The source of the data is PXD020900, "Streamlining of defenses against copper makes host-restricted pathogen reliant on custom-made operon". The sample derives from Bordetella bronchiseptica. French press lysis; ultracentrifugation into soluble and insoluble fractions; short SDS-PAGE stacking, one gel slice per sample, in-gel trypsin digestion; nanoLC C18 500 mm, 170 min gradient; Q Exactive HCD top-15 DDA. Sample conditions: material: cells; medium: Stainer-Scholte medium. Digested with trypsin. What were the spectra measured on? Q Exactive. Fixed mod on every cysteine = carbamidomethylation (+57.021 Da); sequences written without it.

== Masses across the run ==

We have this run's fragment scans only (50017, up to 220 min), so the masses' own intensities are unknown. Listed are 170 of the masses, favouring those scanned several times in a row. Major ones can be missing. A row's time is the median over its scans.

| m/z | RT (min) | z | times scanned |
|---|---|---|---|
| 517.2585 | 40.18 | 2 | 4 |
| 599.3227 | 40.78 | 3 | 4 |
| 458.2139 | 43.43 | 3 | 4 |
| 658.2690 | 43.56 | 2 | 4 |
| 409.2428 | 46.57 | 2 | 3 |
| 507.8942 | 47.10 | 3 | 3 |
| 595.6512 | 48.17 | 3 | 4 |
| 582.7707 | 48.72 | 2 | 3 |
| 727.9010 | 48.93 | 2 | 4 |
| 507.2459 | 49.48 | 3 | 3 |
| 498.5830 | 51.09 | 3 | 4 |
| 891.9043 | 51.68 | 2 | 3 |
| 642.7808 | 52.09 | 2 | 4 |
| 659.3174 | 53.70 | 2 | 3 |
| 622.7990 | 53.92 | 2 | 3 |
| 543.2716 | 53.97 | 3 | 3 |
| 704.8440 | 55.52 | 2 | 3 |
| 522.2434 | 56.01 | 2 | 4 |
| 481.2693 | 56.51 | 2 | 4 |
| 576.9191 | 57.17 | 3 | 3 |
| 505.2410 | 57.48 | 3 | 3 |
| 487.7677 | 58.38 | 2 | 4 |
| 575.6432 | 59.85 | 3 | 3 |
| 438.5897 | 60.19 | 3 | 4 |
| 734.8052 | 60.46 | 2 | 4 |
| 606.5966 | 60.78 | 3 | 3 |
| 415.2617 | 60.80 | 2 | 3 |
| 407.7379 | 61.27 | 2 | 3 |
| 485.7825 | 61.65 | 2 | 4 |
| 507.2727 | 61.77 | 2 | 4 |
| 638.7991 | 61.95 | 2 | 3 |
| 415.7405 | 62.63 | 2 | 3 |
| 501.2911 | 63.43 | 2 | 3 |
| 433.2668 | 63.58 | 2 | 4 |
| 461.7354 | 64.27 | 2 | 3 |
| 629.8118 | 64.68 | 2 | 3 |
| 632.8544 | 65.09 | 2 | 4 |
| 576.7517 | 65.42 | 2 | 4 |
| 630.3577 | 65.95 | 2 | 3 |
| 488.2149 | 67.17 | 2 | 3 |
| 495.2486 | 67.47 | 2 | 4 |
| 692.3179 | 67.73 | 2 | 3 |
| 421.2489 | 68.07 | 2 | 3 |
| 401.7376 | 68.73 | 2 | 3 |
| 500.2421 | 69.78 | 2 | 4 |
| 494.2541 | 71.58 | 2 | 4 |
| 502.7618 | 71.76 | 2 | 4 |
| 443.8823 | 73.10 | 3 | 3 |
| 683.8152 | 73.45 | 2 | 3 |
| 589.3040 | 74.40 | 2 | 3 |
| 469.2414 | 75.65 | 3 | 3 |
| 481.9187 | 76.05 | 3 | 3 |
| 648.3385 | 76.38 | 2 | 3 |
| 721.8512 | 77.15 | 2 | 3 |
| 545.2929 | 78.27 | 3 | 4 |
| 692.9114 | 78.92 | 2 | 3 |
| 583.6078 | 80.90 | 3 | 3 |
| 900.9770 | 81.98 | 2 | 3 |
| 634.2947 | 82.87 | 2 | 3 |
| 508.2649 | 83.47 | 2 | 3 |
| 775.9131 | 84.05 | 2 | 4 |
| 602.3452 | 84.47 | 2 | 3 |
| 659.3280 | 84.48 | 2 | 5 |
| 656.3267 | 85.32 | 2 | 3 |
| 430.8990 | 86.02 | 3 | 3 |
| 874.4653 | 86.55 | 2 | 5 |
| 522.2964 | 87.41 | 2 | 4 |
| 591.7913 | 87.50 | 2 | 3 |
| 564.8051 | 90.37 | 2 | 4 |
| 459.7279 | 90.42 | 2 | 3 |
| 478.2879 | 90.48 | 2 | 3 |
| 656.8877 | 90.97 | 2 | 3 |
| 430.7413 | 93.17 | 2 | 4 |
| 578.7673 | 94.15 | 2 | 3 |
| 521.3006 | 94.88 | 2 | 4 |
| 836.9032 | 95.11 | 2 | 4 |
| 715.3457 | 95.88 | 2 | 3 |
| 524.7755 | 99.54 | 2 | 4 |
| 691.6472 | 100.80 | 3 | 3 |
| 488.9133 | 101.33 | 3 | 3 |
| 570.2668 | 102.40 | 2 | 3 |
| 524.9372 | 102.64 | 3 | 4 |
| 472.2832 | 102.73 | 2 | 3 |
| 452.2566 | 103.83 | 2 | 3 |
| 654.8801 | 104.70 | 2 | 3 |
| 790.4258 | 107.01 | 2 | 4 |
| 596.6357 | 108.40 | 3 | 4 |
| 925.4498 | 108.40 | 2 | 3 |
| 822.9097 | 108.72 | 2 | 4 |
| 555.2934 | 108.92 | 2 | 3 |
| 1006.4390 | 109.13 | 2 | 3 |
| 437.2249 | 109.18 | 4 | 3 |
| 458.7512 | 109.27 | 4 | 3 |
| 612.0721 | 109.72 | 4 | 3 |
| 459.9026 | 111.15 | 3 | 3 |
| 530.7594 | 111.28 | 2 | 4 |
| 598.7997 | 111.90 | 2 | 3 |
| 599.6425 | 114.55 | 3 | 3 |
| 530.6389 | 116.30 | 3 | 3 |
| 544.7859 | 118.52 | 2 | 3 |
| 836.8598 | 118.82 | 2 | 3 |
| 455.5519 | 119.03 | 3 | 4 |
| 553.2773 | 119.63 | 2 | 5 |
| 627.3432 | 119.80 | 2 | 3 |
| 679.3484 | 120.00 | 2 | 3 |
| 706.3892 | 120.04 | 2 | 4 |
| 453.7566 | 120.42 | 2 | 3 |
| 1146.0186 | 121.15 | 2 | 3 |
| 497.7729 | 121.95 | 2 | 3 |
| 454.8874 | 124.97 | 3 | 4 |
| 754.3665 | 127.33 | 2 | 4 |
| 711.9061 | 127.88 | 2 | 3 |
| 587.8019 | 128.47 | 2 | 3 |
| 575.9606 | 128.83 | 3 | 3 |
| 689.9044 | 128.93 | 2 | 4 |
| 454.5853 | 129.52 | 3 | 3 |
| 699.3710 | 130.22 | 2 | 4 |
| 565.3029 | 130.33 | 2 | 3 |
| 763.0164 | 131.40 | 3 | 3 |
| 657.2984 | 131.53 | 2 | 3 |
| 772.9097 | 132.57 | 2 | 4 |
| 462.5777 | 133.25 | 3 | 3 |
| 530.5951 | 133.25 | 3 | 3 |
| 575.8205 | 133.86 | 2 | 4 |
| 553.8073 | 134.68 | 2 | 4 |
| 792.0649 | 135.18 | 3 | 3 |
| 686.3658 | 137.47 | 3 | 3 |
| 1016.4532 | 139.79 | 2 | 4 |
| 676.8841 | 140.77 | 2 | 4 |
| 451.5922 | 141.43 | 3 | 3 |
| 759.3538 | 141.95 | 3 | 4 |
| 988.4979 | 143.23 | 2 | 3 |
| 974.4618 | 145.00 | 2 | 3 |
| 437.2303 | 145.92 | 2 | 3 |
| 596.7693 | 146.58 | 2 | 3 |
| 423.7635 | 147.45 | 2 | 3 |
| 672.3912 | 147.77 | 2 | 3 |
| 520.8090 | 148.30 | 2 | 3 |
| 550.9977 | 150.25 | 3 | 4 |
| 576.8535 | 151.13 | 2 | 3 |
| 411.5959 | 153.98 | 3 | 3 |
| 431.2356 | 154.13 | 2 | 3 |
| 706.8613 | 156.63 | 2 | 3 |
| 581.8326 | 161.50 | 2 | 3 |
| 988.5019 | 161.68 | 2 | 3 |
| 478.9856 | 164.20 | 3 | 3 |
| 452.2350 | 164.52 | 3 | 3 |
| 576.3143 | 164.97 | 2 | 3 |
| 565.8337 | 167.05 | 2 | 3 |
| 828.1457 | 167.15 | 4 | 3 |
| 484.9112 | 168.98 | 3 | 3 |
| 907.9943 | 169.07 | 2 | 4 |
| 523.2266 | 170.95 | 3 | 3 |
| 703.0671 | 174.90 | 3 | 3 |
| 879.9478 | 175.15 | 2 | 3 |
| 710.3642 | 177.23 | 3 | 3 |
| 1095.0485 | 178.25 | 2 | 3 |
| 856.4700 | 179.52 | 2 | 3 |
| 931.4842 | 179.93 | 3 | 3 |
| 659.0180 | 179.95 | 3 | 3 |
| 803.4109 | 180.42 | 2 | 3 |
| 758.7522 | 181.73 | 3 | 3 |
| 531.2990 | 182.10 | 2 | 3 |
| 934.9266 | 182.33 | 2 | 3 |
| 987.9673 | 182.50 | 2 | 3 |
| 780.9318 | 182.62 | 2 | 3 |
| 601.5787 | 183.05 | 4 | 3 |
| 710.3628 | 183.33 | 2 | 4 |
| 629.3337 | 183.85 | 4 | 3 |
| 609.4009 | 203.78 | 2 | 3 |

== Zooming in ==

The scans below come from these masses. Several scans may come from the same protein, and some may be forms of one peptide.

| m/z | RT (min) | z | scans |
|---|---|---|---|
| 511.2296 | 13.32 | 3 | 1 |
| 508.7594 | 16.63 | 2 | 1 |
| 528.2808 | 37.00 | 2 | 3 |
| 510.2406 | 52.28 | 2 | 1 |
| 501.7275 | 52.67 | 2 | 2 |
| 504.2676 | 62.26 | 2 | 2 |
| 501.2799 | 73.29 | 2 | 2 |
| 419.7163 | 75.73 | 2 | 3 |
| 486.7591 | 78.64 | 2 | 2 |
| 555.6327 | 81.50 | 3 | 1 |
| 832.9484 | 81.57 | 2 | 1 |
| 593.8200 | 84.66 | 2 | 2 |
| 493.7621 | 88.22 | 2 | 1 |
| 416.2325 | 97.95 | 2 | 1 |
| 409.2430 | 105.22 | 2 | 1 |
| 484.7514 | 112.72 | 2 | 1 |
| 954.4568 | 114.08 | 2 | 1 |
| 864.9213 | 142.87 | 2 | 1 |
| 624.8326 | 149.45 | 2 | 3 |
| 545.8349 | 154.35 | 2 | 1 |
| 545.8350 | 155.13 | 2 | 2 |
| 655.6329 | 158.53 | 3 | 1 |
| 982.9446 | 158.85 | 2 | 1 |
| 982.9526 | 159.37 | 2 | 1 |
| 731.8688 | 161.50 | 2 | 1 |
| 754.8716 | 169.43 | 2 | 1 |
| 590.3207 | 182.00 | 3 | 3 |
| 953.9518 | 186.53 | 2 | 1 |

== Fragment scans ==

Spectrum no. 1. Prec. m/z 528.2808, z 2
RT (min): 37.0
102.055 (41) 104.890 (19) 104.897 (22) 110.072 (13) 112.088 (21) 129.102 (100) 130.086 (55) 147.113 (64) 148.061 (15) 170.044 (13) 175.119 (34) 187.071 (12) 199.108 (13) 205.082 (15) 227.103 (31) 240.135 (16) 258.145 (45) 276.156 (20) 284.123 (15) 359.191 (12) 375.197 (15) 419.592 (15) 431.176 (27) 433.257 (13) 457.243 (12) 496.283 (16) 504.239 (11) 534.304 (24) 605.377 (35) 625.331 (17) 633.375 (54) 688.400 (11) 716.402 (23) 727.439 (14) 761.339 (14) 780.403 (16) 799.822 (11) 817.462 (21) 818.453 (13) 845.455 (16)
What each peak is: 147.113 is y_1, 276.156 is y_2, 433.257 is b_3, 534.304 is b_4, 633.375 is b_5, 780.403 is b_6, 129.102 is y_1-H2O, 130.086 is y_1-NH3, 258.145 is y_2-H2O, 359.191 is y_3-CH4SO, 845.455 is b_7-CH4SO, 605.377 is a_5, 496.283 is precursor-CH4SO++, 102.055 is immonium E, 112.088 is immonium R-NH3
Plausible peptides:
#1 RLYTVM[Oxidation]EK (prob. 99%)
Protein: ATP-dependent protease ATPase subunit HslU (hslU, Q7WQZ4)

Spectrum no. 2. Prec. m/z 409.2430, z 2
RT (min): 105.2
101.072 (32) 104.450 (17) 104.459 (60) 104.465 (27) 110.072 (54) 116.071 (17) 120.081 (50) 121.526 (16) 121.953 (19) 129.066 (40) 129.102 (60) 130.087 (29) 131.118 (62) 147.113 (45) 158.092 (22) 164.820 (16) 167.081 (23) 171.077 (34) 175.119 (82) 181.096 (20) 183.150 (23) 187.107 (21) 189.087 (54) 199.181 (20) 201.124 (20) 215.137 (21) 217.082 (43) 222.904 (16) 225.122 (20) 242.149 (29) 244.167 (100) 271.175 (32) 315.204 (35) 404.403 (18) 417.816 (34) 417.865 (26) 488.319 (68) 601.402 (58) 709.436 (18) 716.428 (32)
What each peak is: 175.119 is y_1, 488.319 is y_4, 601.402 is y_5, 716.428 is y_6, 217.082 is b_2, 158.092 is y_1-NH3, 271.175 is y_2-NH3, 189.087 is a_2
Plausible peptides:
#1 TDISLIR (prob. 98%)
Protein: Phosphate import ATP-binding protein PstB (pstB, Q7WMC3)

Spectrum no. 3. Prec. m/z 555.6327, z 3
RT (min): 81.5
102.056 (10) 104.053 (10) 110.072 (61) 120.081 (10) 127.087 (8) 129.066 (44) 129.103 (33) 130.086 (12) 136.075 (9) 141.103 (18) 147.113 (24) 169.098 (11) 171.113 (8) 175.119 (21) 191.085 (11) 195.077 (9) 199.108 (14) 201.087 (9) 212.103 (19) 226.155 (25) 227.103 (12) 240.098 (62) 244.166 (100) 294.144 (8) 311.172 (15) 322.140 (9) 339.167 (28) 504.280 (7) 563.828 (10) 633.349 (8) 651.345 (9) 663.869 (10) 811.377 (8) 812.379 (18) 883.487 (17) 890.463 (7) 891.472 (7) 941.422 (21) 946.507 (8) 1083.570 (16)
What each peak is: 147.113 is y_1, 244.166 is y_2, 563.828 is y_9++, 663.869 is y_11++, 240.098 is b_2, 339.167 is b_3, 129.103 is y_1-H2O, 130.086 is y_1-NH3, 226.155 is y_2-H2O, 322.140 is b_3-NH3, 212.103 is a_2, 311.172 is a_3, 171.113 is int. VA, 199.108 is int. EP-CO, 201.087 is int. AE, 227.103 is int. EP, 633.349 is int. PLRHE, 102.056 is immonium E, 110.072 is immonium H
Plausible peptides:
#1 [Gln->pyro-Glu]-QQVAEPLRHEIHPK (prob. 90%)
Protein: ATP-dependent protease ATPase subunit HslU (hslU, Q7WQZ4)

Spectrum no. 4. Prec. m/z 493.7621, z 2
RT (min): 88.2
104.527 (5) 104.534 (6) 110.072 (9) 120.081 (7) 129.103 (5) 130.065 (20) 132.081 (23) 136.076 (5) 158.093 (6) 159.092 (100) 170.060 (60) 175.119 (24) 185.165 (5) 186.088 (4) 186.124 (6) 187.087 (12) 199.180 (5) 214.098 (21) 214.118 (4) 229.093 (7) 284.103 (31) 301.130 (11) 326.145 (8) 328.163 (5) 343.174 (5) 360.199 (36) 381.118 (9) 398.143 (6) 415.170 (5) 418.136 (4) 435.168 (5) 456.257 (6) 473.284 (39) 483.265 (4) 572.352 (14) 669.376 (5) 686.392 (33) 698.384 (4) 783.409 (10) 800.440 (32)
What each peak is: 175.119 is y_1, 360.199 is y_3, 473.284 is y_4, 572.352 is y_5, 686.392 is y_6, 800.440 is y_7, 301.130 is b_2, 415.170 is b_3, 158.093 is y_1-NH3, 343.174 is y_3-NH3, 456.257 is y_4-NH3, 783.409 is y_7-NH3, 284.103 is b_2-NH3, 398.143 is b_3-NH3, 186.088 is int. GQ, 186.124 is int. NV-CO, 214.118 is int. NV, 229.093 is int. NN, 328.163 is int. NNV, 159.092 is immonium W
Plausible peptides:
#1 WNNVLGQR (prob. 99%)
Protein: TonB-dependent vitamin B12 receptor (L490_4280, A0ABR4RIZ5)

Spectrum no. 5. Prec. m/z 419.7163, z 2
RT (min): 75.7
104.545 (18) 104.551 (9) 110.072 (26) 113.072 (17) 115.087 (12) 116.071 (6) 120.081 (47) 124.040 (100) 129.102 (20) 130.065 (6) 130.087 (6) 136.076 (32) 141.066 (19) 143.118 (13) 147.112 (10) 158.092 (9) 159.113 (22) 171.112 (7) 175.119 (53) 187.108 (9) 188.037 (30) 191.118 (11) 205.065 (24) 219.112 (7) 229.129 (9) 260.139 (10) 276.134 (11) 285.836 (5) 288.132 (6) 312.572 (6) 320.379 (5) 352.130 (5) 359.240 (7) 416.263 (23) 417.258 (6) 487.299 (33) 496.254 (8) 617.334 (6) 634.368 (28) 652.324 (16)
What each peak is: 175.119 is y_1, 359.240 is y_3, 416.263 is y_4, 487.299 is y_5, 634.368 is y_6, 205.065 is b_2, 352.130 is b_3, 158.092 is y_1-NH3, 229.129 is y_2-NH3, 141.066 is b_2-CH4SO, 288.132 is b_3-CH4SO, 276.134 is int. FAG, 120.081 is immonium F
Plausible peptides:
#1 GM[Oxidation]FAGLAR (prob. 99%)
Protein: ATP-dependent protease ATPase subunit HslU (hslU, Q7WQZ4)

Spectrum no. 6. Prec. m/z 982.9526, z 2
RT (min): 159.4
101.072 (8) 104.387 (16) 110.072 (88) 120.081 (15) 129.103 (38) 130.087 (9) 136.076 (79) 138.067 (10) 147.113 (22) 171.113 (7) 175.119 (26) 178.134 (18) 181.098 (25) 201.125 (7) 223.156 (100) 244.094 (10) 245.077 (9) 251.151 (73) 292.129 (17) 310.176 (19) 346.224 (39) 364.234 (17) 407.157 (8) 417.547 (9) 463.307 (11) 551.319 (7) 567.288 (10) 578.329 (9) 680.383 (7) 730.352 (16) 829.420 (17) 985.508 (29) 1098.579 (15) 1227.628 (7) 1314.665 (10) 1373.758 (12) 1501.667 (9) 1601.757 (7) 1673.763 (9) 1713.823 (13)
What each peak is: 175.119 is y_1, 567.288 is y_4, 730.352 is y_5, 829.420 is y_6, 985.508 is y_8, 1227.628 is y_10, 1314.665 is y_11, 1673.763 is y_14, 292.129 is b_2, 407.157 is b_3, 101.072 is immonium Q, 136.076 is immonium Y
Plausible peptides:
#1 YQDEDSELGVVYYQTR (prob. 99%)
Protein: TonB-dependent vitamin B12 receptor (L490_4280, A0ABR4RIZ5)
Likely co-fragmented peptide: HILVDEFQDTNTLQYK (2+), giving 147.113 is y_1, 251.151 is b_2, 310.176 is y_2, 364.234 is b_3, 551.319 is y_4, 578.329 is b_5, 1713.823 is y_14

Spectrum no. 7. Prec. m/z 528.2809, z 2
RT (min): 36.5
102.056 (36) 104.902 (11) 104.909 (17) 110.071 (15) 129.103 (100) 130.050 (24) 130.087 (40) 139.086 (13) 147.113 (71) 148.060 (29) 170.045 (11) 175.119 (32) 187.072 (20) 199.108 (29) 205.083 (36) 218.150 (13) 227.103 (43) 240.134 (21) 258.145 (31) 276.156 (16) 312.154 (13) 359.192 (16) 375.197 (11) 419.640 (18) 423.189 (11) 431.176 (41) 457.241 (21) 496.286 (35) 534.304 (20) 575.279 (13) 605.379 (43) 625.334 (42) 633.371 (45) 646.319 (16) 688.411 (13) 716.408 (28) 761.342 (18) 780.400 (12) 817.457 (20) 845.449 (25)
The same precursor as scan 1. Shared peaks include that scan's b_4, b_5, b_6, y_1 and y_2.
What each peak is: 147.113 is y_1, 276.156 is y_2, 423.189 is y_3, 312.154 is y_5++, 534.304 is b_4, 633.371 is b_5, 780.400 is b_6, 129.103 is y_1-H2O, 130.087 is y_1-NH3, 258.145 is y_2-H2O, 359.192 is y_3-CH4SO, 716.408 is b_6-CH4SO, 845.449 is b_7-CH4SO, 605.379 is a_5, 102.056 is immonium E
Plausible peptides:
#1 RLYTVM[Oxidation]EK (prob. 99%)
Protein: ATP-dependent protease ATPase subunit HslU (hslU, Q7WQZ4)

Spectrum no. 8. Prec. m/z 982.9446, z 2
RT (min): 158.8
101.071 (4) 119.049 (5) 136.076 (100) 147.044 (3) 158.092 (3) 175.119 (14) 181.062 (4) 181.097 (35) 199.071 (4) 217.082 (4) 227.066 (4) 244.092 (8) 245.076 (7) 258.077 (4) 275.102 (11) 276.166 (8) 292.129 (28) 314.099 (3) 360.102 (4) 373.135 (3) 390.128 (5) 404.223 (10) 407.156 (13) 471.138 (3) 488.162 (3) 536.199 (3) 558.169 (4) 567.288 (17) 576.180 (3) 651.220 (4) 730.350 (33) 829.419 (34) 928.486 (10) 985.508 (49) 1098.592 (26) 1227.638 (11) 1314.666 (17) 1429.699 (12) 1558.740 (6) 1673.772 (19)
The same precursor as scan 6. The peaks in common include scan 6's y_1, y_4, y_5, y_6, y_8, y_10, y_11 and y_14.
What each peak is: 175.119 is y_1, 276.166 is y_2, 404.223 is y_3, 567.288 is y_4, 730.350 is y_5, 829.419 is y_6, 928.486 is y_7, 985.508 is y_8, 1098.592 is y_9, 1227.638 is y_10, 1314.666 is y_11, 1429.699 is y_12, 1558.740 is y_13, 1673.772 is y_14, 292.129 is b_2, 407.156 is b_3, 536.199 is b_4, 651.220 is b_5, 158.092 is y_1-NH3, 275.102 is b_2-NH3, 390.128 is b_3-NH3, 199.071 is int. SE-H2O, 217.082 is int. SE, 227.066 is int. DE-H2O, 244.092 is int. QD, 245.076 is int. DE, 360.102 is int. DED, 373.135 is int. QDE, 488.162 is int. QDED, 101.071 is immonium Q, 136.076 is immonium Y
Plausible peptides:
#1 YQDEDSELGVVYYQTR (prob. 99%)
Protein: TonB-dependent vitamin B12 receptor (L490_4280, A0ABR4RIZ5)

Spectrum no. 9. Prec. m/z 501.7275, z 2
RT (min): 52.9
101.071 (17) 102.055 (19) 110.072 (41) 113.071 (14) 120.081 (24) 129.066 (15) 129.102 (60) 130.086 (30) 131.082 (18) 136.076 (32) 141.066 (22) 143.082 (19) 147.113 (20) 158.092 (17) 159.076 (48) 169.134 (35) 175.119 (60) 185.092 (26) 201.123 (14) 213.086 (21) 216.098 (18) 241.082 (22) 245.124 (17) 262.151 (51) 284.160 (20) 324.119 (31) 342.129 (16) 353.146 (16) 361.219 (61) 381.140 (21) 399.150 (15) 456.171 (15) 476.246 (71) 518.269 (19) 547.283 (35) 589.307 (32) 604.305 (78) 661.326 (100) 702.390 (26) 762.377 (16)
What each peak is: 175.119 is y_1, 262.151 is y_2, 361.219 is y_3, 476.246 is y_4, 547.283 is y_5, 604.305 is y_6, 661.326 is y_7, 762.377 is y_8, 241.082 is b_2, 342.129 is b_3, 399.150 is b_4, 456.171 is b_5, 158.092 is y_1-NH3, 245.124 is y_2-NH3, 324.119 is b_3-H2O, 381.140 is b_4-H2O, 213.086 is a_2, 129.066 is int. GA, 131.082 is int. TG-CO, 141.066 is int. TG-H2O, 159.076 is int. TG, 216.098 is int. TGG, 101.071 is immonium Q, 102.055 is immonium E
Plausible peptides:
#1 [Gln->pyro-Glu]-QETGGADVSR (prob. 99%)
Protein: ATP-dependent protease ATPase subunit HslU (hslU, Q7WQZ4)

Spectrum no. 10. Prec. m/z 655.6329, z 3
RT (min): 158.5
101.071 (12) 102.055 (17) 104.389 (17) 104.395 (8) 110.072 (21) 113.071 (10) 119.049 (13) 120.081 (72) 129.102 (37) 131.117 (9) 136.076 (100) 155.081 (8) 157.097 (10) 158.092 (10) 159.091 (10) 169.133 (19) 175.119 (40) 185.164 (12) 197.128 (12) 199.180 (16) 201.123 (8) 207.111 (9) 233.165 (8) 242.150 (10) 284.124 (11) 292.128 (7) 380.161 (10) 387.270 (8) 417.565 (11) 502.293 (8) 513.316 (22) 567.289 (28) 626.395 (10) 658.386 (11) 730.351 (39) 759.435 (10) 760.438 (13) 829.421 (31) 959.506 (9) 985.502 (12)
The same neutral mass as scan 8, at another charge and at about the same time. Recurring here: that scan's b_2, y_1, y_4, y_5, y_6 and y_8.
What each peak is: 175.119 is y_1, 567.289 is y_4, 730.351 is y_5, 829.421 is y_6, 985.502 is y_8, 292.128 is b_2, 158.092 is y_1-NH3, 101.071 is immonium Q, 102.055 is immonium E, 136.076 is immonium Y
Plausible peptides:
#1 YQDEDSELGVVYYQTR (prob. 90%)
Protein: TonB-dependent vitamin B12 receptor (L490_4280, A0ABR4RIZ5)

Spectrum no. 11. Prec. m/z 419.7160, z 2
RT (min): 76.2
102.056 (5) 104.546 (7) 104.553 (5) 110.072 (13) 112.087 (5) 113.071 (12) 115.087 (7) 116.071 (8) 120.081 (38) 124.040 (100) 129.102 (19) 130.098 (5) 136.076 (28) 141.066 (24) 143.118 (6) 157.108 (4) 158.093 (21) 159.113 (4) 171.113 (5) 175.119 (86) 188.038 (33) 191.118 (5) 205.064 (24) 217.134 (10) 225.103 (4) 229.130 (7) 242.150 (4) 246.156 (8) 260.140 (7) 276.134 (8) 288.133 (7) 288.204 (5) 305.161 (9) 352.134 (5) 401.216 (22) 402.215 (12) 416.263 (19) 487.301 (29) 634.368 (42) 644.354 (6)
The same precursor as scan 5. The peaks in common include that scan's b_2, b_3, y_1, y_4, y_5 and y_6.
What each peak is: 175.119 is y_1, 246.156 is y_2, 416.263 is y_4, 487.301 is y_5, 634.368 is y_6, 205.064 is b_2, 352.134 is b_3, 157.108 is y_1-H2O, 158.093 is y_1-NH3, 229.130 is y_2-NH3, 141.066 is b_2-CH4SO, 288.133 is b_3-CH4SO, 143.118 is int. GL-CO, 171.113 is int. GL, 242.150 is int. AGL, 276.134 is int. FAG, 112.087 is immonium R-NH3, 120.081 is immonium F
Plausible peptides:
#1 GM[Oxidation]FAGLAR (prob. 99%)
Protein: ATP-dependent protease ATPase subunit HslU (hslU, Q7WQZ4)

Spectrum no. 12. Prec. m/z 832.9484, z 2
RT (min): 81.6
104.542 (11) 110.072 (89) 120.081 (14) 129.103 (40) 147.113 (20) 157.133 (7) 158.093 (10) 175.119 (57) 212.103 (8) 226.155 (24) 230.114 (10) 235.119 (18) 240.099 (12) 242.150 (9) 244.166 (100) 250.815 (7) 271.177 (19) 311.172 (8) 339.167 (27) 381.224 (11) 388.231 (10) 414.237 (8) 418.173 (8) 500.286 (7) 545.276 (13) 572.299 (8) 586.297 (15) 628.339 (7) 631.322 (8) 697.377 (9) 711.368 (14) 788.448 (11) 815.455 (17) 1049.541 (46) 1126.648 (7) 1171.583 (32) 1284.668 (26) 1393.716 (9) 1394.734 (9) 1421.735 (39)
Same neutral mass as scan 3, in a different charge state and at about the same time. Shared peaks include that scan's b_2, b_3, y_1 and y_2.
What each peak is: 147.113 is y_1, 244.166 is y_2, 381.224 is y_3, 1126.648 is y_9, 240.099 is b_2, 339.167 is b_3, 1171.583 is b_10, 586.297 is b_10++, 1284.668 is b_11, 1421.735 is b_12, 711.368 is b_12++, 129.103 is y_1-H2O, 226.155 is y_2-H2O, 212.103 is a_2, 311.172 is a_3, 235.119 is int. HP, 110.072 is immonium H
Plausible peptides:
#1 [Gln->pyro-Glu]-QQVAEPLRHEIHPK (prob. 99%)
Protein: ATP-dependent protease ATPase subunit HslU (hslU, Q7WQZ4)

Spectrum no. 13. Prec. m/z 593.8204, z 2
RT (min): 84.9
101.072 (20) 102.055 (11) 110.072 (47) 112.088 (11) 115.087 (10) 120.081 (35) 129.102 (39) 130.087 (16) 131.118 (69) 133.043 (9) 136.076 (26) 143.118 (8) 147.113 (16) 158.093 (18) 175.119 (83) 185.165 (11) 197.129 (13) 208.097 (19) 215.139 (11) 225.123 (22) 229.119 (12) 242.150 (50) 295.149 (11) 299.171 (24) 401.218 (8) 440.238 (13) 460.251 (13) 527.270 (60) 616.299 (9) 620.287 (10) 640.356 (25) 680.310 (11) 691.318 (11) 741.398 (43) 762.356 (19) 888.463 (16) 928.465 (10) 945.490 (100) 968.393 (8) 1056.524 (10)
What each peak is: 175.119 is y_1, 440.238 is y_4, 527.270 is y_5, 640.356 is y_6, 741.398 is y_7, 888.463 is y_8, 945.490 is y_9, 242.150 is b_2, 299.171 is b_3, 158.093 is y_1-NH3, 295.149 is y_2-NH3, 928.465 is y_9-NH3, 1056.524 is y_10-NH3, 225.123 is b_2-NH3, 197.129 is int. TI-H2O, 215.139 is int. TI, 101.072 is immonium Q, 110.072 is immonium H, 112.088 is immonium R-NH3, 120.081 is immonium F
Plausible peptides:
#1 LQGFTISGAHR (prob. 99%)
Protein: TonB-dependent vitamin B12 receptor (L490_4280, A0ABR4RIZ5)

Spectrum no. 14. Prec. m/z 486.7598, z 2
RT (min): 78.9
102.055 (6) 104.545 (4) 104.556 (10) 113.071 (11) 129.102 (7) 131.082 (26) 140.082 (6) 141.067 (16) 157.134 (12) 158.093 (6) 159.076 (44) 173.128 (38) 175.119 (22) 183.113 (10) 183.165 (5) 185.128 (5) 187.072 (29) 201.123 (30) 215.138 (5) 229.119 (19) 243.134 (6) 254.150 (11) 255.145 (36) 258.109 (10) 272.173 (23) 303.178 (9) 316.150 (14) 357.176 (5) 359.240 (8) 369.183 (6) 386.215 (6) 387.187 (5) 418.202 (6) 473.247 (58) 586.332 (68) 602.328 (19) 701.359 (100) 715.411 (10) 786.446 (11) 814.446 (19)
What each peak is: 175.119 is y_1, 272.173 is y_2, 386.215 is y_3, 473.247 is y_4, 586.332 is y_5, 814.446 is y_7, 159.076 is b_2, 387.187 is b_4, 158.093 is y_1-NH3, 255.145 is y_2-NH3, 141.067 is b_2-H2O, 254.150 is b_3-H2O, 131.082 is a_2, 173.128 is int. SL-CO, 183.113 is int. SL-H2O, 201.123 is int. SL, 229.119 is int. LD, 316.150 is int. SLD
Plausible peptides:
#1 ASLDLSNPR (prob. 99%)
Protein: TonB-dependent vitamin B12 receptor (L490_4280, A0ABR4RIZ5)

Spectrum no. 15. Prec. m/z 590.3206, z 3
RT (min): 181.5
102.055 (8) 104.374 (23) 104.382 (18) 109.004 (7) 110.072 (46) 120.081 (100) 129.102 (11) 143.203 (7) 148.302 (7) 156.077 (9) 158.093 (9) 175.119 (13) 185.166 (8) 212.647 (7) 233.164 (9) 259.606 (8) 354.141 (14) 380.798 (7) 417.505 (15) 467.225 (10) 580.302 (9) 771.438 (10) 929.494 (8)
What each peak is: 175.119 is y_1, 929.494 is y_9, 354.141 is b_3, 467.225 is b_4, 158.093 is y_1-NH3, 110.072 is immonium H, 120.081 is immonium F
Plausible peptides:
#1 TDHILFIASGAFHLAR (prob. 90%)
Protein: ATP-dependent protease ATPase subunit HslU (hslU, Q7WQZ4)

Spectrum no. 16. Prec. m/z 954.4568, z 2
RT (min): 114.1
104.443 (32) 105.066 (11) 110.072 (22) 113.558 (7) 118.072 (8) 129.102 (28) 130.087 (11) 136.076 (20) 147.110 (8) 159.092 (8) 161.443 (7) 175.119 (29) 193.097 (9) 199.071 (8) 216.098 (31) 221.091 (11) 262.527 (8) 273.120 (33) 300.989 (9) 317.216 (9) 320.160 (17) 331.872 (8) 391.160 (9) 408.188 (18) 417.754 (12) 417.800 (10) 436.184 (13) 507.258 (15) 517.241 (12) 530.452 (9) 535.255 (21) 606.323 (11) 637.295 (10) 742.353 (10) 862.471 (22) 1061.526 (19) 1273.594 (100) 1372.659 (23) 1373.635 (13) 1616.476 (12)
What each peak is: no ion series assigned
Plausible peptides: none found
Seems to contain ions of: SQGYVVPDAFTHGSSAQR (2+), giving 175.119 is y_1, 216.098 is b_2, 273.120 is b_3, 436.184 is b_4, 535.255 is b_5, 1273.594 is y_12, 1372.659 is y_13

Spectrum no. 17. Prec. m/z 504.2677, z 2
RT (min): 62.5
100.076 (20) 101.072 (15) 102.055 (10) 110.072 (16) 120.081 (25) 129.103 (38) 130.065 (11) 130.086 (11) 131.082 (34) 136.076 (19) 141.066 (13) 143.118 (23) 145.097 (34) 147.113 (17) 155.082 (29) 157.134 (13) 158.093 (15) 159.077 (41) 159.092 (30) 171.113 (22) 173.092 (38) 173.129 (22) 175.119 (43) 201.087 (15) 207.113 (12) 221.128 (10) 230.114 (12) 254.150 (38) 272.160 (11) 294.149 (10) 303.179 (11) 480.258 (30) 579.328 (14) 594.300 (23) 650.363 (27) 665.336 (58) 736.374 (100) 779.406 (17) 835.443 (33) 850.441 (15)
What each peak is: 175.119 is y_1, 480.258 is y_4, 594.300 is y_5, 665.336 is y_6, 736.374 is y_7, 835.443 is y_8, 173.092 is b_2, 272.160 is b_3, 158.093 is y_1-NH3, 155.082 is b_2-H2O, 254.150 is b_3-H2O, 145.097 is a_2, 131.082 is int. TG-CO, 141.066 is int. TG-H2O, 143.118 is int. VA-CO, 159.077 is int. TG, 171.113 is int. VA, 120.081 is immonium F
Plausible peptides:
#1 ATVAANTGFR (prob. 99%)
Protein: TonB-dependent vitamin B12 receptor (L490_4280, A0ABR4RIZ5)

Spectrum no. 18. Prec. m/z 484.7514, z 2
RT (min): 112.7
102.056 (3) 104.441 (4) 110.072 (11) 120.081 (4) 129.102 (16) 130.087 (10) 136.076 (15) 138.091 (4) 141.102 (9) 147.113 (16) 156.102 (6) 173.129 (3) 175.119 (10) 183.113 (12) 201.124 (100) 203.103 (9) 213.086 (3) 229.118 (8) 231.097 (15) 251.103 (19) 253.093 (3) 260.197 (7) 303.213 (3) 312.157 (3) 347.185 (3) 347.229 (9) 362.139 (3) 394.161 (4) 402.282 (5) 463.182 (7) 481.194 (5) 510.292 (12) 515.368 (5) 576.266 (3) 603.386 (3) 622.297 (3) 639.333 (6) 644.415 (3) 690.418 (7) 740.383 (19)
What each peak is: 147.113 is y_1, 260.197 is y_2, 347.229 is y_3, 510.292 is y_4, 639.333 is y_5, 740.383 is y_6, 229.118 is b_2, 129.102 is y_1-H2O, 130.087 is y_1-NH3, 312.157 is b_3-H2O, 201.124 is a_2, 203.103 is int. TE-CO, 213.086 is int. TE-H2O, 231.097 is int. TE, 251.103 is int. YS, 394.161 is int. TEY, 481.194 is int. TEYS, 102.056 is immonium E, 136.076 is immonium Y
Plausible peptides:
#1 DLTEYSIK (prob. 99%)
Protein: ATP-dependent protease ATPase subunit HslU (hslU, Q7WQZ4)

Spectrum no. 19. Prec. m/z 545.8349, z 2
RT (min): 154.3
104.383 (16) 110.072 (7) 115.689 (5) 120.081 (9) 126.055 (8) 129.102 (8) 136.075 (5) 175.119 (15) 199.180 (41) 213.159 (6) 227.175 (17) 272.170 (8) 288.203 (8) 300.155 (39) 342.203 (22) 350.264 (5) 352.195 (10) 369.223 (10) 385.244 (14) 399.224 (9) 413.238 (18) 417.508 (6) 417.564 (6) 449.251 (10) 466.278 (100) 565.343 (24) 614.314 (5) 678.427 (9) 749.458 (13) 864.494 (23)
What each peak is: 175.119 is y_1, 272.170 is y_2, 369.223 is y_3, 466.278 is y_4, 565.343 is y_5, 678.427 is y_6, 749.458 is y_7, 864.494 is y_8, 227.175 is b_2, 342.203 is b_3, 413.238 is b_4, 352.195 is y_3-NH3, 449.251 is y_4-NH3, 199.180 is a_2, 385.244 is a_4, 213.159 is int. LV, 300.155 is int. LDA, 399.224 is int. DALV
Plausible peptides:
#1 ILDALVPPPR (prob. 99%)
Protein: ATP-dependent protease ATPase subunit HslU (hslU, Q7WQZ4)

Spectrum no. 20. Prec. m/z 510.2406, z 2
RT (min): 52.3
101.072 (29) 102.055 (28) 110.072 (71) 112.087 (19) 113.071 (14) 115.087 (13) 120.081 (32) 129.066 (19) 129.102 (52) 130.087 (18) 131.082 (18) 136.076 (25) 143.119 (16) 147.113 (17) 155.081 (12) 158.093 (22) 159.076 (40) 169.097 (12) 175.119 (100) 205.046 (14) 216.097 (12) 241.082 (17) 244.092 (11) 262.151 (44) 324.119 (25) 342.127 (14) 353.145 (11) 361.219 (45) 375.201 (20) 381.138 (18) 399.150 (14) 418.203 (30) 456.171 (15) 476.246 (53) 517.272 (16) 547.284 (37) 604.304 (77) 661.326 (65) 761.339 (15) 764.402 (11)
Relative to scan 9, the neutral mass is about 17.03 Da heavier. The peaks in common include scan 9's y_1, y_2, y_3, y_4, y_5, y_6 and y_7.
What each peak is: 175.119 is y_1, 262.151 is y_2, 361.219 is y_3, 476.246 is y_4, 547.284 is y_5, 604.304 is y_6, 661.326 is y_7, 158.093 is y_1-NH3, 241.082 is b_2-NH3, 342.127 is b_3-NH3, 399.150 is b_4-NH3, 456.171 is b_5-NH3, 101.072 is a_1, 129.066 is int. GA, 131.082 is int. TG-CO, 159.076 is int. TG, 216.097 is int. TGG, 244.092 is int. GAD, 102.055 is immonium E, 112.087 is immonium R-NH3
Plausible peptides:
#1 QETGGADVSR (prob. 99%)
Protein: ATP-dependent protease ATPase subunit HslU (hslU, Q7WQZ4)

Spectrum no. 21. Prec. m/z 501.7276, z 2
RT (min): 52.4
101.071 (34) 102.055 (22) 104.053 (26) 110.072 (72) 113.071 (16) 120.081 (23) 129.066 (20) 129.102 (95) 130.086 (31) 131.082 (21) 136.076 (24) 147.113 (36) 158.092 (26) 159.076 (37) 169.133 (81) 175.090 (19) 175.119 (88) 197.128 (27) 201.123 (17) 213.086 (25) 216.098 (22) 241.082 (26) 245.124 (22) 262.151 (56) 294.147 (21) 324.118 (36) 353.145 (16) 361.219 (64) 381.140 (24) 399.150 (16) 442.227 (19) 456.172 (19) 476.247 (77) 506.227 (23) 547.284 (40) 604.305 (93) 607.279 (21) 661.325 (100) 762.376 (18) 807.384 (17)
Same precursor as scan 9. Recurring here: scan 9's y_1, y_2, y_3, y_4, y_5, y_6, y_7 and y_8.
What each peak is: 175.119 is y_1, 262.151 is y_2, 361.219 is y_3, 476.247 is y_4, 547.284 is y_5, 604.305 is y_6, 661.325 is y_7, 762.376 is y_8, 241.082 is b_2, 399.150 is b_4, 456.172 is b_5, 158.092 is y_1-NH3, 245.124 is y_2-NH3, 324.118 is b_3-H2O, 381.140 is b_4-H2O, 213.086 is a_2, 129.066 is int. GA, 131.082 is int. TG-CO, 159.076 is int. TG, 216.098 is int. TGG, 101.071 is immonium Q, 102.055 is immonium E
Plausible peptides:
#1 [Gln->pyro-Glu]-QETGGADVSR (prob. 99%)
Protein: ATP-dependent protease ATPase subunit HslU (hslU, Q7WQZ4)

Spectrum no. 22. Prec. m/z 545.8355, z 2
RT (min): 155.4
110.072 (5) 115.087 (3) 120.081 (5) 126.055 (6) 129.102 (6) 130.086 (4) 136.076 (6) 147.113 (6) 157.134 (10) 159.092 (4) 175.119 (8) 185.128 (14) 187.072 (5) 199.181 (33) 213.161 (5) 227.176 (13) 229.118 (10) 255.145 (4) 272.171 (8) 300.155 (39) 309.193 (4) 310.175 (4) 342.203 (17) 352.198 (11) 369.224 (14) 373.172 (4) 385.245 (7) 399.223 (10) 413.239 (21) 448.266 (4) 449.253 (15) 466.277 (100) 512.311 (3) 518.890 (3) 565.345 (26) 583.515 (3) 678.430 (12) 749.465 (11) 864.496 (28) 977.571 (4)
Same precursor as scan 19. Recurring here: that scan's y_1, y_2, y_3, y_4, y_5, y_6, y_7 and y_8.
What each peak is: 175.119 is y_1, 272.171 is y_2, 369.224 is y_3, 466.277 is y_4, 565.345 is y_5, 678.430 is y_6, 749.465 is y_7, 864.496 is y_8, 977.571 is y_9, 227.176 is b_2, 342.203 is b_3, 413.239 is b_4, 255.145 is y_2-NH3, 352.198 is y_3-NH3, 448.266 is y_4-H2O, 449.253 is y_4-NH3, 199.181 is a_2, 385.245 is a_4, 157.134 is int. AL-CO, 185.128 is int. AL, 187.072 is int. DA, 213.161 is int. LV, 229.118 is int. LD, 300.155 is int. LDA, 399.223 is int. DALV
Plausible peptides:
#1 ILDALVPPPR (prob. 99%)
Protein: ATP-dependent protease ATPase subunit HslU (hslU, Q7WQZ4)

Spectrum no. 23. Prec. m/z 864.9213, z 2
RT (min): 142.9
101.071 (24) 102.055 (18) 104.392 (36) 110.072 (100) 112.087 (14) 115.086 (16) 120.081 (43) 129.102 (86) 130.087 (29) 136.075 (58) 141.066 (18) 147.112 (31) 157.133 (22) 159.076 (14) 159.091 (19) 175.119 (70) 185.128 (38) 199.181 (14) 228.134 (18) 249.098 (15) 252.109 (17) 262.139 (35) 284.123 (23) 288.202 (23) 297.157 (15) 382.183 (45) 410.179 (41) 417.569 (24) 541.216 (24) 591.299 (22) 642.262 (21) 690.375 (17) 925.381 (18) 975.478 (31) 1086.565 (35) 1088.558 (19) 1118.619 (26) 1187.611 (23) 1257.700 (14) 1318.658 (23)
What each peak is: 147.112 is y_1, 262.139 is y_2, 591.299 is y_5, 1086.565 is y_10, 1187.611 is y_11, 1318.658 is y_12, 159.076 is b_2, 410.179 is b_4, 541.216 is b_5, 642.262 is b_6, 925.381 is b_9, 129.102 is y_1-H2O, 130.087 is y_1-NH3, 141.066 is b_2-H2O, 382.183 is a_4, 284.123 is int. PGE, 102.055 is immonium E, 110.072 is immonium H
Plausible peptides:
#1 SANHMTPGEIVSELDK selected as M+1 (prob. 99%)
Protein: ATP-dependent protease ATPase subunit HslU (hslU, Q7WQZ4)

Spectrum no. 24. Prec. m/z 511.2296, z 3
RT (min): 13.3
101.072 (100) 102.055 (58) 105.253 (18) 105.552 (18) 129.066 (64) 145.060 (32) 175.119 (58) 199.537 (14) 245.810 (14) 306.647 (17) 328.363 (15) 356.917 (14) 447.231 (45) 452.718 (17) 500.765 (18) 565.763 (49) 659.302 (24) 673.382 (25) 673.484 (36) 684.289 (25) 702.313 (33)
What each peak is: 175.119 is y_1, 447.231 is y_4, 452.718 is y_8++, 565.763 is y_10++, 702.313 is y_13++, 129.066 is b_2, 101.072 is a_2, 145.060 is int. SG, 102.055 is immonium E
Plausible peptides:
#1 GASGEPERGEDNSAR (prob. 90%)
Protein: ATP-dependent protease ATPase subunit HslU (hslU, Q7WQZ4)

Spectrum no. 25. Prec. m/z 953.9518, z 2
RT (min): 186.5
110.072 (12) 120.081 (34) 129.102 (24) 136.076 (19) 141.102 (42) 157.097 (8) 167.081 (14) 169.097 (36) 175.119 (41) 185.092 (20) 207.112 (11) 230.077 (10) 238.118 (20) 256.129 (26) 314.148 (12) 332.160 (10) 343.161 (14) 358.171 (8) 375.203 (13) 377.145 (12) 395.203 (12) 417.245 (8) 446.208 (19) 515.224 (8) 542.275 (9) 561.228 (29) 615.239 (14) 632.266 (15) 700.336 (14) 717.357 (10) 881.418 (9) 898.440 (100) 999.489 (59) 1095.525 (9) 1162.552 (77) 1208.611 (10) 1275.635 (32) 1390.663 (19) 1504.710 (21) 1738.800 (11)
What each peak is: 175.119 is y_1, 395.203 is y_3, 542.275 is y_4, 700.336 is y_6, 898.440 is y_8, 999.489 is y_9, 1162.552 is y_10, 1275.635 is y_11, 1390.663 is y_12, 1504.710 is y_13, 1738.800 is y_15, 169.097 is b_2, 256.129 is b_3, 632.266 is b_6, 881.418 is y_8-NH3, 238.118 is b_3-H2O, 615.239 is b_6-NH3, 141.102 is a_2, 157.097 is int. PS-CO, 167.081 is int. PS-H2O, 185.092 is int. PS, 230.077 is int. ND, 314.148 is int. PSF-H2O, 332.160 is int. PSF, 343.161 is int. NDL, 377.145 is int. FND, 561.228 is int. PSFND, 120.081 is immonium F, 136.076 is immonium Y
Plausible peptides:
#1 APSFNDLYTPTSAFGYR (prob. 99%)
Protein: TonB-dependent vitamin B12 receptor (L490_4280, A0ABR4RIZ5)

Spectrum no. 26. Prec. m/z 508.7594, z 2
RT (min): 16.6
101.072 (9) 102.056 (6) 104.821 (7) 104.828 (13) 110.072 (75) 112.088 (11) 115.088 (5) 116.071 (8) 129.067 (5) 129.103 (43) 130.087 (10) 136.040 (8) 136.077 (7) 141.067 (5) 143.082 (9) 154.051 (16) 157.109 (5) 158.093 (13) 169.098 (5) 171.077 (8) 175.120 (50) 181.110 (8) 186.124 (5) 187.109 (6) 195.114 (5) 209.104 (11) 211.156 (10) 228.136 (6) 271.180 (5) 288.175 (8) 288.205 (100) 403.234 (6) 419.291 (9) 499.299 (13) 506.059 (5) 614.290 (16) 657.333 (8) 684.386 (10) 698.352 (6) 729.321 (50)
What each peak is: 175.120 is y_1, 288.205 is y_2, 403.234 is y_3, 614.290 is b_5, 729.321 is b_6, 157.109 is y_1-H2O, 158.093 is y_1-NH3, 271.180 is y_2-NH3, 102.056 is immonium E, 112.088 is immonium R-NH3
Plausible peptides:
#1 RVNEDDLR (prob. 50%)
Protein: ATP-dependent protease ATPase subunit HslU (hslU, Q7WQZ4), if the peptide is right

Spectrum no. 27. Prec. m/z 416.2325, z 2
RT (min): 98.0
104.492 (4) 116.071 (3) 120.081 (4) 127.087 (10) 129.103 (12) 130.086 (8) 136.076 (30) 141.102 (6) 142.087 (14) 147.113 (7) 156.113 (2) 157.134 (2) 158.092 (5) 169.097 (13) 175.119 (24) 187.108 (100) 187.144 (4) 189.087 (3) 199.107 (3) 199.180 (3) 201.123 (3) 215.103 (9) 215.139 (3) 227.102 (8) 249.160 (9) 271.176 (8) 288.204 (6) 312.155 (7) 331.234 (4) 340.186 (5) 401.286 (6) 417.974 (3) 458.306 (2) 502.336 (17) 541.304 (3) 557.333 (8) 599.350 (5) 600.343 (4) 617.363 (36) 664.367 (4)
What each peak is: 175.119 is y_1, 288.204 is y_2, 401.286 is y_3, 502.336 is y_4, 617.363 is y_5, 215.103 is b_2, 158.092 is y_1-NH3, 271.176 is y_2-NH3, 599.350 is y_5-H2O, 187.108 is a_2, 187.144 is int. TI-CO, 215.139 is int. TI
Plausible peptides:
#1 DVDTIIR (prob. 99%)
Protein: ATP-dependent protease ATPase subunit HslU (hslU, Q7WQZ4)

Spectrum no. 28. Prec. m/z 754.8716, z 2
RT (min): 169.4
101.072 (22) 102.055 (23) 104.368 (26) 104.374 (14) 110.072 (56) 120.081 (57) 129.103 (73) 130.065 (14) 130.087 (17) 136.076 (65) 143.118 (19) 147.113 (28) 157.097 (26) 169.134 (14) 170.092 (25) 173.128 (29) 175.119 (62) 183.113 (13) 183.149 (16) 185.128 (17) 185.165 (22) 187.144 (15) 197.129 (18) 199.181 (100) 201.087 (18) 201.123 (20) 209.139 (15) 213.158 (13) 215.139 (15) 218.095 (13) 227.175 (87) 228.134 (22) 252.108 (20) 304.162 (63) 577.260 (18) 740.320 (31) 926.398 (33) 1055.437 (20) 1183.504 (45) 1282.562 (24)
What each peak is: 175.119 is y_1, 304.162 is y_2, 577.260 is y_5, 740.320 is y_6, 926.398 is y_7, 1055.437 is y_8, 1183.504 is y_10, 1282.562 is y_11, 227.175 is b_2, 199.181 is a_2, 129.103 is int. VG-CO, 157.097 is int. VG, 185.165 is int. LV-CO, 201.087 is int. AE, 213.158 is int. LV, 228.134 is int. VGA, 102.055 is immonium E, 136.076 is immonium Y
Plausible peptides:
#1 LLVGAEWYASDER (prob. 99%)
Protein: TonB-dependent vitamin B12 receptor (L490_4280, A0ABR4RIZ5)

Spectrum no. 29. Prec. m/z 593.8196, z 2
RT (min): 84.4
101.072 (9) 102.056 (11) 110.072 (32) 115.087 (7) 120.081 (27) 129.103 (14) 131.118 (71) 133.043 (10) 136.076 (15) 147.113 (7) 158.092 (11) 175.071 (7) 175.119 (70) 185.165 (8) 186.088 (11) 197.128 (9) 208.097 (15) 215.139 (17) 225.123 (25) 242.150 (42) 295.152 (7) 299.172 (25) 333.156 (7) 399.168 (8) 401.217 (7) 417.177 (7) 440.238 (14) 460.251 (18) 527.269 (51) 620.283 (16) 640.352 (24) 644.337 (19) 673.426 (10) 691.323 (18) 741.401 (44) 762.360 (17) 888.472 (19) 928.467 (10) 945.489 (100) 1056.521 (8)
The same precursor as scan 13. Recurring here: scan 13's b_3, y_1, y_4, y_5, y_6, y_7, y_8 and y_9.
What each peak is: 175.119 is y_1, 440.238 is y_4, 527.269 is y_5, 640.352 is y_6, 741.401 is y_7, 888.472 is y_8, 945.489 is y_9, 242.150 is b_2, 299.172 is b_3, 158.092 is y_1-NH3, 295.152 is y_2-NH3, 928.467 is y_9-NH3, 1056.521 is y_10-NH3, 225.123 is b_2-NH3, 186.088 is int. QG, 197.128 is int. TI-H2O, 215.139 is int. TI, 333.156 is int. QGF, 101.072 is immonium Q, 110.072 is immonium H, 120.081 is immonium F
Plausible peptides:
#1 LQGFTISGAHR (prob. 99%)
Protein: TonB-dependent vitamin B12 receptor (L490_4280, A0ABR4RIZ5)

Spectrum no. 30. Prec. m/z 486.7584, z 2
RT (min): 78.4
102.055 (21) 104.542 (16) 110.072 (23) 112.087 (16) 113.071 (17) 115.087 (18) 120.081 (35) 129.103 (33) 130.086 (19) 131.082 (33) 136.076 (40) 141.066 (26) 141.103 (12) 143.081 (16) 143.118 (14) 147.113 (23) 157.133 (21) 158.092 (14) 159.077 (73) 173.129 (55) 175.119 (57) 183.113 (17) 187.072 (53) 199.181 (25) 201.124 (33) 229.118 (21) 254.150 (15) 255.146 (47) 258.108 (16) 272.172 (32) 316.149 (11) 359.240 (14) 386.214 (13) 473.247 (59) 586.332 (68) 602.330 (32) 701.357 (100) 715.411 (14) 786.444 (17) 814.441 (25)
Same precursor as scan 14. Recurring here: scan 14's b_2, y_1, y_2, y_3, y_4, y_5 and y_7.
What each peak is: 175.119 is y_1, 272.172 is y_2, 386.214 is y_3, 473.247 is y_4, 586.332 is y_5, 814.441 is y_7, 159.077 is b_2, 158.092 is y_1-NH3, 255.146 is y_2-NH3, 141.066 is b_2-H2O, 254.150 is b_3-H2O, 131.082 is a_2, 173.129 is int. SL-CO, 183.113 is int. SL-H2O, 201.124 is int. SL, 229.118 is int. LD, 316.149 is int. SLD, 112.087 is immonium R-NH3
Plausible peptides:
#1 ASLDLSNPR (prob. 99%)
Protein: TonB-dependent vitamin B12 receptor (L490_4280, A0ABR4RIZ5)

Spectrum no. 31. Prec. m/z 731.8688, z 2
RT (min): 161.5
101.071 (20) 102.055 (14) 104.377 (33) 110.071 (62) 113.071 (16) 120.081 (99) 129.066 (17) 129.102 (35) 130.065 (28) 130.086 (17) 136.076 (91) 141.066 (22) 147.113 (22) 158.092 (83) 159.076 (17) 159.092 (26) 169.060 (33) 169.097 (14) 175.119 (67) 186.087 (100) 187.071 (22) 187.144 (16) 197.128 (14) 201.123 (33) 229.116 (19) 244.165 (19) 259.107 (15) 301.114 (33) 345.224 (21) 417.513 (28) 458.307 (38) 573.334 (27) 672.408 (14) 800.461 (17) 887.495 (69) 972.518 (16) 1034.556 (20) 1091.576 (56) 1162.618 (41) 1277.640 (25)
What each peak is: 175.119 is y_1, 345.224 is y_3, 458.307 is y_4, 573.334 is y_5, 672.408 is y_6, 800.461 is y_7, 887.495 is y_8, 1034.556 is y_9, 1091.576 is y_10, 1162.618 is y_11, 1277.640 is y_12, 186.087 is b_2, 301.114 is b_3, 169.060 is b_2-NH3, 158.092 is a_2, 129.066 is int. AG, 159.076 is int. AD-CO, 187.071 is int. AD, 201.123 is int. DI-CO, 229.116 is int. DI, 101.071 is immonium Q, 120.081 is immonium F
Plausible peptides:
#1 NADAGFSQVDIGLR (prob. 99%)
Protein: Outer-membrane lipoprotein carrier protein (lolA, Q7WCM5)

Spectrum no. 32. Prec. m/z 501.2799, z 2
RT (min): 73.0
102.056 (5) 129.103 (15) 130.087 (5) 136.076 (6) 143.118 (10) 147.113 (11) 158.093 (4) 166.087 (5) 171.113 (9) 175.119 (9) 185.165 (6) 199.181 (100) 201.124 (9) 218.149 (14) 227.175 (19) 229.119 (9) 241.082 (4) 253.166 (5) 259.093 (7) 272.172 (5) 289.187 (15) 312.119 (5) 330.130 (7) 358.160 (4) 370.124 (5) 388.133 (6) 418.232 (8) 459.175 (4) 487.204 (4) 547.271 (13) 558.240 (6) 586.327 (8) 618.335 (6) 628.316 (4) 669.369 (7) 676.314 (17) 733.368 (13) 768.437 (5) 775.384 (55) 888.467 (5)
What each peak is: 147.113 is y_1, 218.149 is y_2, 289.187 is y_3, 418.232 is y_4, 547.271 is y_5, 676.314 is y_6, 775.384 is y_7, 888.467 is y_8, 227.175 is b_2, 129.103 is y_1-H2O, 130.087 is y_1-NH3, 201.124 is y_2-NH3, 199.181 is a_2, 229.119 is int. VE, 241.082 is int. EE-H2O, 259.093 is int. EE, 312.119 is int. EEA-H2O, 330.130 is int. EEA, 358.160 is int. VEE, 370.124 is int. EEE-H2O, 388.133 is int. EEE, 459.175 is int. EEEA, 487.204 is int. VEEE, 102.056 is immonium E
Plausible peptides:
#1 LIVEEEAAK (prob. 99%)
Protein: ATP-dependent protease ATPase subunit HslU (hslU, Q7WQZ4)

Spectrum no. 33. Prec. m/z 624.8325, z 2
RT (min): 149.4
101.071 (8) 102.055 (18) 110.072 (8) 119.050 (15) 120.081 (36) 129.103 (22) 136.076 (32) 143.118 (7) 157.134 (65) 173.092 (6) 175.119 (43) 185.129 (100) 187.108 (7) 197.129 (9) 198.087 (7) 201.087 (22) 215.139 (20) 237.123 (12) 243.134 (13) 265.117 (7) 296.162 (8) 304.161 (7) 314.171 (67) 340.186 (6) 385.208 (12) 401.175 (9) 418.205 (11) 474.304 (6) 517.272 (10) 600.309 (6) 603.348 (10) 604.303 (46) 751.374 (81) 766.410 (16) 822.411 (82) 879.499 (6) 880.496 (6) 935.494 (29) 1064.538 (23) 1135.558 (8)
What each peak is: 175.119 is y_1, 304.161 is y_2, 418.205 is y_3, 517.272 is y_4, 604.303 is y_5, 751.374 is y_6, 822.411 is y_7, 935.494 is y_8, 1064.538 is y_9, 185.129 is b_2, 314.171 is b_3, 401.175 is y_3-NH3, 296.162 is b_3-H2O, 157.134 is a_2, 173.092 is int. AE-CO, 187.108 is int. SV, 201.087 is int. AE, 215.139 is int. EL-CO, 243.134 is int. EL, 385.208 is int. AELA, 102.055 is immonium E, 120.081 is immonium F
Plausible peptides:
#1 LAELAFSVNER (prob. 99%)
Protein: ATP-dependent protease ATPase subunit HslU (hslU, Q7WQZ4)
Likely co-fragmented peptide: KVNNFTTGQIYESVLR (3+), giving 474.304 is y_4, 603.348 is y_5, 766.410 is y_6, 879.499 is y_7

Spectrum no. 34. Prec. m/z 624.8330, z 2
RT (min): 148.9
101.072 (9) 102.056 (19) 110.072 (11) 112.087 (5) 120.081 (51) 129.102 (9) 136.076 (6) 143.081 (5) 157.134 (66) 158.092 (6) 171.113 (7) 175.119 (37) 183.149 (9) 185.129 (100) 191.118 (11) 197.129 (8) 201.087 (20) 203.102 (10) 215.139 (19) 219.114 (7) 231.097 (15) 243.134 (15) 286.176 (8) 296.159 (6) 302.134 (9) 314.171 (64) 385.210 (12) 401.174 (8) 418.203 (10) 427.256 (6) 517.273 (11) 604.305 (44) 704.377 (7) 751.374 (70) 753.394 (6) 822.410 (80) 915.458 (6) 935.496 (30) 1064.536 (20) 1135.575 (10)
Same precursor as scan 33. The peaks in common include that scan's y_1, y_3, y_4, y_5, y_6, y_7, y_8 and y_9.
What each peak is: 175.119 is y_1, 418.203 is y_3, 517.273 is y_4, 604.305 is y_5, 751.374 is y_6, 822.410 is y_7, 935.496 is y_8, 1064.536 is y_9, 1135.575 is y_10, 185.129 is b_2, 314.171 is b_3, 427.256 is b_4, 158.092 is y_1-NH3, 401.174 is y_3-NH3, 296.159 is b_3-H2O, 157.134 is a_2, 286.176 is a_3, 191.118 is int. AF-CO, 201.087 is int. AE, 215.139 is int. EL-CO, 219.114 is int. AF, 243.134 is int. EL, 385.210 is int. AELA, 102.056 is immonium E, 112.087 is immonium R-NH3, 120.081 is immonium F
Plausible peptides:
#1 LAELAFSVNER (prob. 99%)
Protein: ATP-dependent protease ATPase subunit HslU (hslU, Q7WQZ4)

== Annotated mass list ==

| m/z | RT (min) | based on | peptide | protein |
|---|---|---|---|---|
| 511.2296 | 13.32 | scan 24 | GASGEPERGEDNSAR | hslU |
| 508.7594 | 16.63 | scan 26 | RVNEDDLR (uncertain) | hslU, if the peptide is right |
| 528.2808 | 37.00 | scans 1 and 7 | RLYTVM[Oxidation]EK | hslU |
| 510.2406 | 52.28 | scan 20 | QETGGADVSR | hslU |
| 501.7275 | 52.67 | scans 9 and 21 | [Gln->pyro-Glu]-QETGGADVSR | hslU |
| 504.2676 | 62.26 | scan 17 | ATVAANTGFR | TonB-dependent vitamin B12 receptor (A0ABR4RIZ5) |
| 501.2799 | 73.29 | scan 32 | LIVEEEAAK | hslU |
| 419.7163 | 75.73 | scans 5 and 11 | GM[Oxidation]FAGLAR | hslU |
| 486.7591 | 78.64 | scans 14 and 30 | ASLDLSNPR | TonB-dependent vitamin B12 receptor (A0ABR4RIZ5) |
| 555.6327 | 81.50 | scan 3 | [Gln->pyro-Glu]-QQVAEPLRHEIHPK | hslU |
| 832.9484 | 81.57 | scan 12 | [Gln->pyro-Glu]-QQVAEPLRHEIHPK | hslU |
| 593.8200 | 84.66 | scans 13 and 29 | LQGFTISGAHR | TonB-dependent vitamin B12 receptor (A0ABR4RIZ5) |
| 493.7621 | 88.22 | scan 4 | WNNVLGQR | TonB-dependent vitamin B12 receptor (A0ABR4RIZ5) |
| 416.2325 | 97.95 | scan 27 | DVDTIIR | hslU |
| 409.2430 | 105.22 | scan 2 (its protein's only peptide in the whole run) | TDISLIR | pstB (rests on one peptide) |
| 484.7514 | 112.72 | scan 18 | DLTEYSIK | hslU |
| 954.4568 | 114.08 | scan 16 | unknown | - |
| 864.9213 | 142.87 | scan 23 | SANHMTPGEIVSELDK selected as M+1 | hslU |
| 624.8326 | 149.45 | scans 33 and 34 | LAELAFSVNER | hslU |
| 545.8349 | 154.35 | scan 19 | ILDALVPPPR | hslU |
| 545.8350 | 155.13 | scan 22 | ILDALVPPPR | hslU |
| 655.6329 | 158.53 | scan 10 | YQDEDSELGVVYYQTR | TonB-dependent vitamin B12 receptor (A0ABR4RIZ5) |
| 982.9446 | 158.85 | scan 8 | YQDEDSELGVVYYQTR | TonB-dependent vitamin B12 receptor (A0ABR4RIZ5) |
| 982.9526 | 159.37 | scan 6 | YQDEDSELGVVYYQTR | TonB-dependent vitamin B12 receptor (A0ABR4RIZ5) |
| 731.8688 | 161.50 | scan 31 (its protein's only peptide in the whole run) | NADAGFSQVDIGLR | lolA (rests on one peptide) |
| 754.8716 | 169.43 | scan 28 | LLVGAEWYASDER | TonB-dependent vitamin B12 receptor (A0ABR4RIZ5) |
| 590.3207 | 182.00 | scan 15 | TDHILFIASGAFHLAR | hslU |
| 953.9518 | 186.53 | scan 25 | APSFNDLYTPTSAFGYR | TonB-dependent vitamin B12 receptor (A0ABR4RIZ5) |

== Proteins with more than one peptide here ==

- Scans 1, 3, 5, 7, 9, 11, 12, 15, 18, 19, 20, 21, 22, 23, 24, 27, 32, 33 and 34: 12 peptides of ATP-dependent protease ATPase subunit HslU (hslU, Q7WQZ4). These scans cover residues 2-17, 40-53, 97-111, 133-157, 202-209, 225-233, 266-275, 300-315, 377-387 and 395-402 of its 444 residues. Scan 26 may belong here too.
- Scans 4, 6, 8, 10, 13, 14, 17, 25, 28, 29 and 30: 7 peptides of TonB-dependent vitamin B12 receptor (L490_4280, A0ABR4RIZ5). These scans cover residues 400-426, 445-460, 482-492, 500-508, 535-547 and 582-589 of its 611 residues.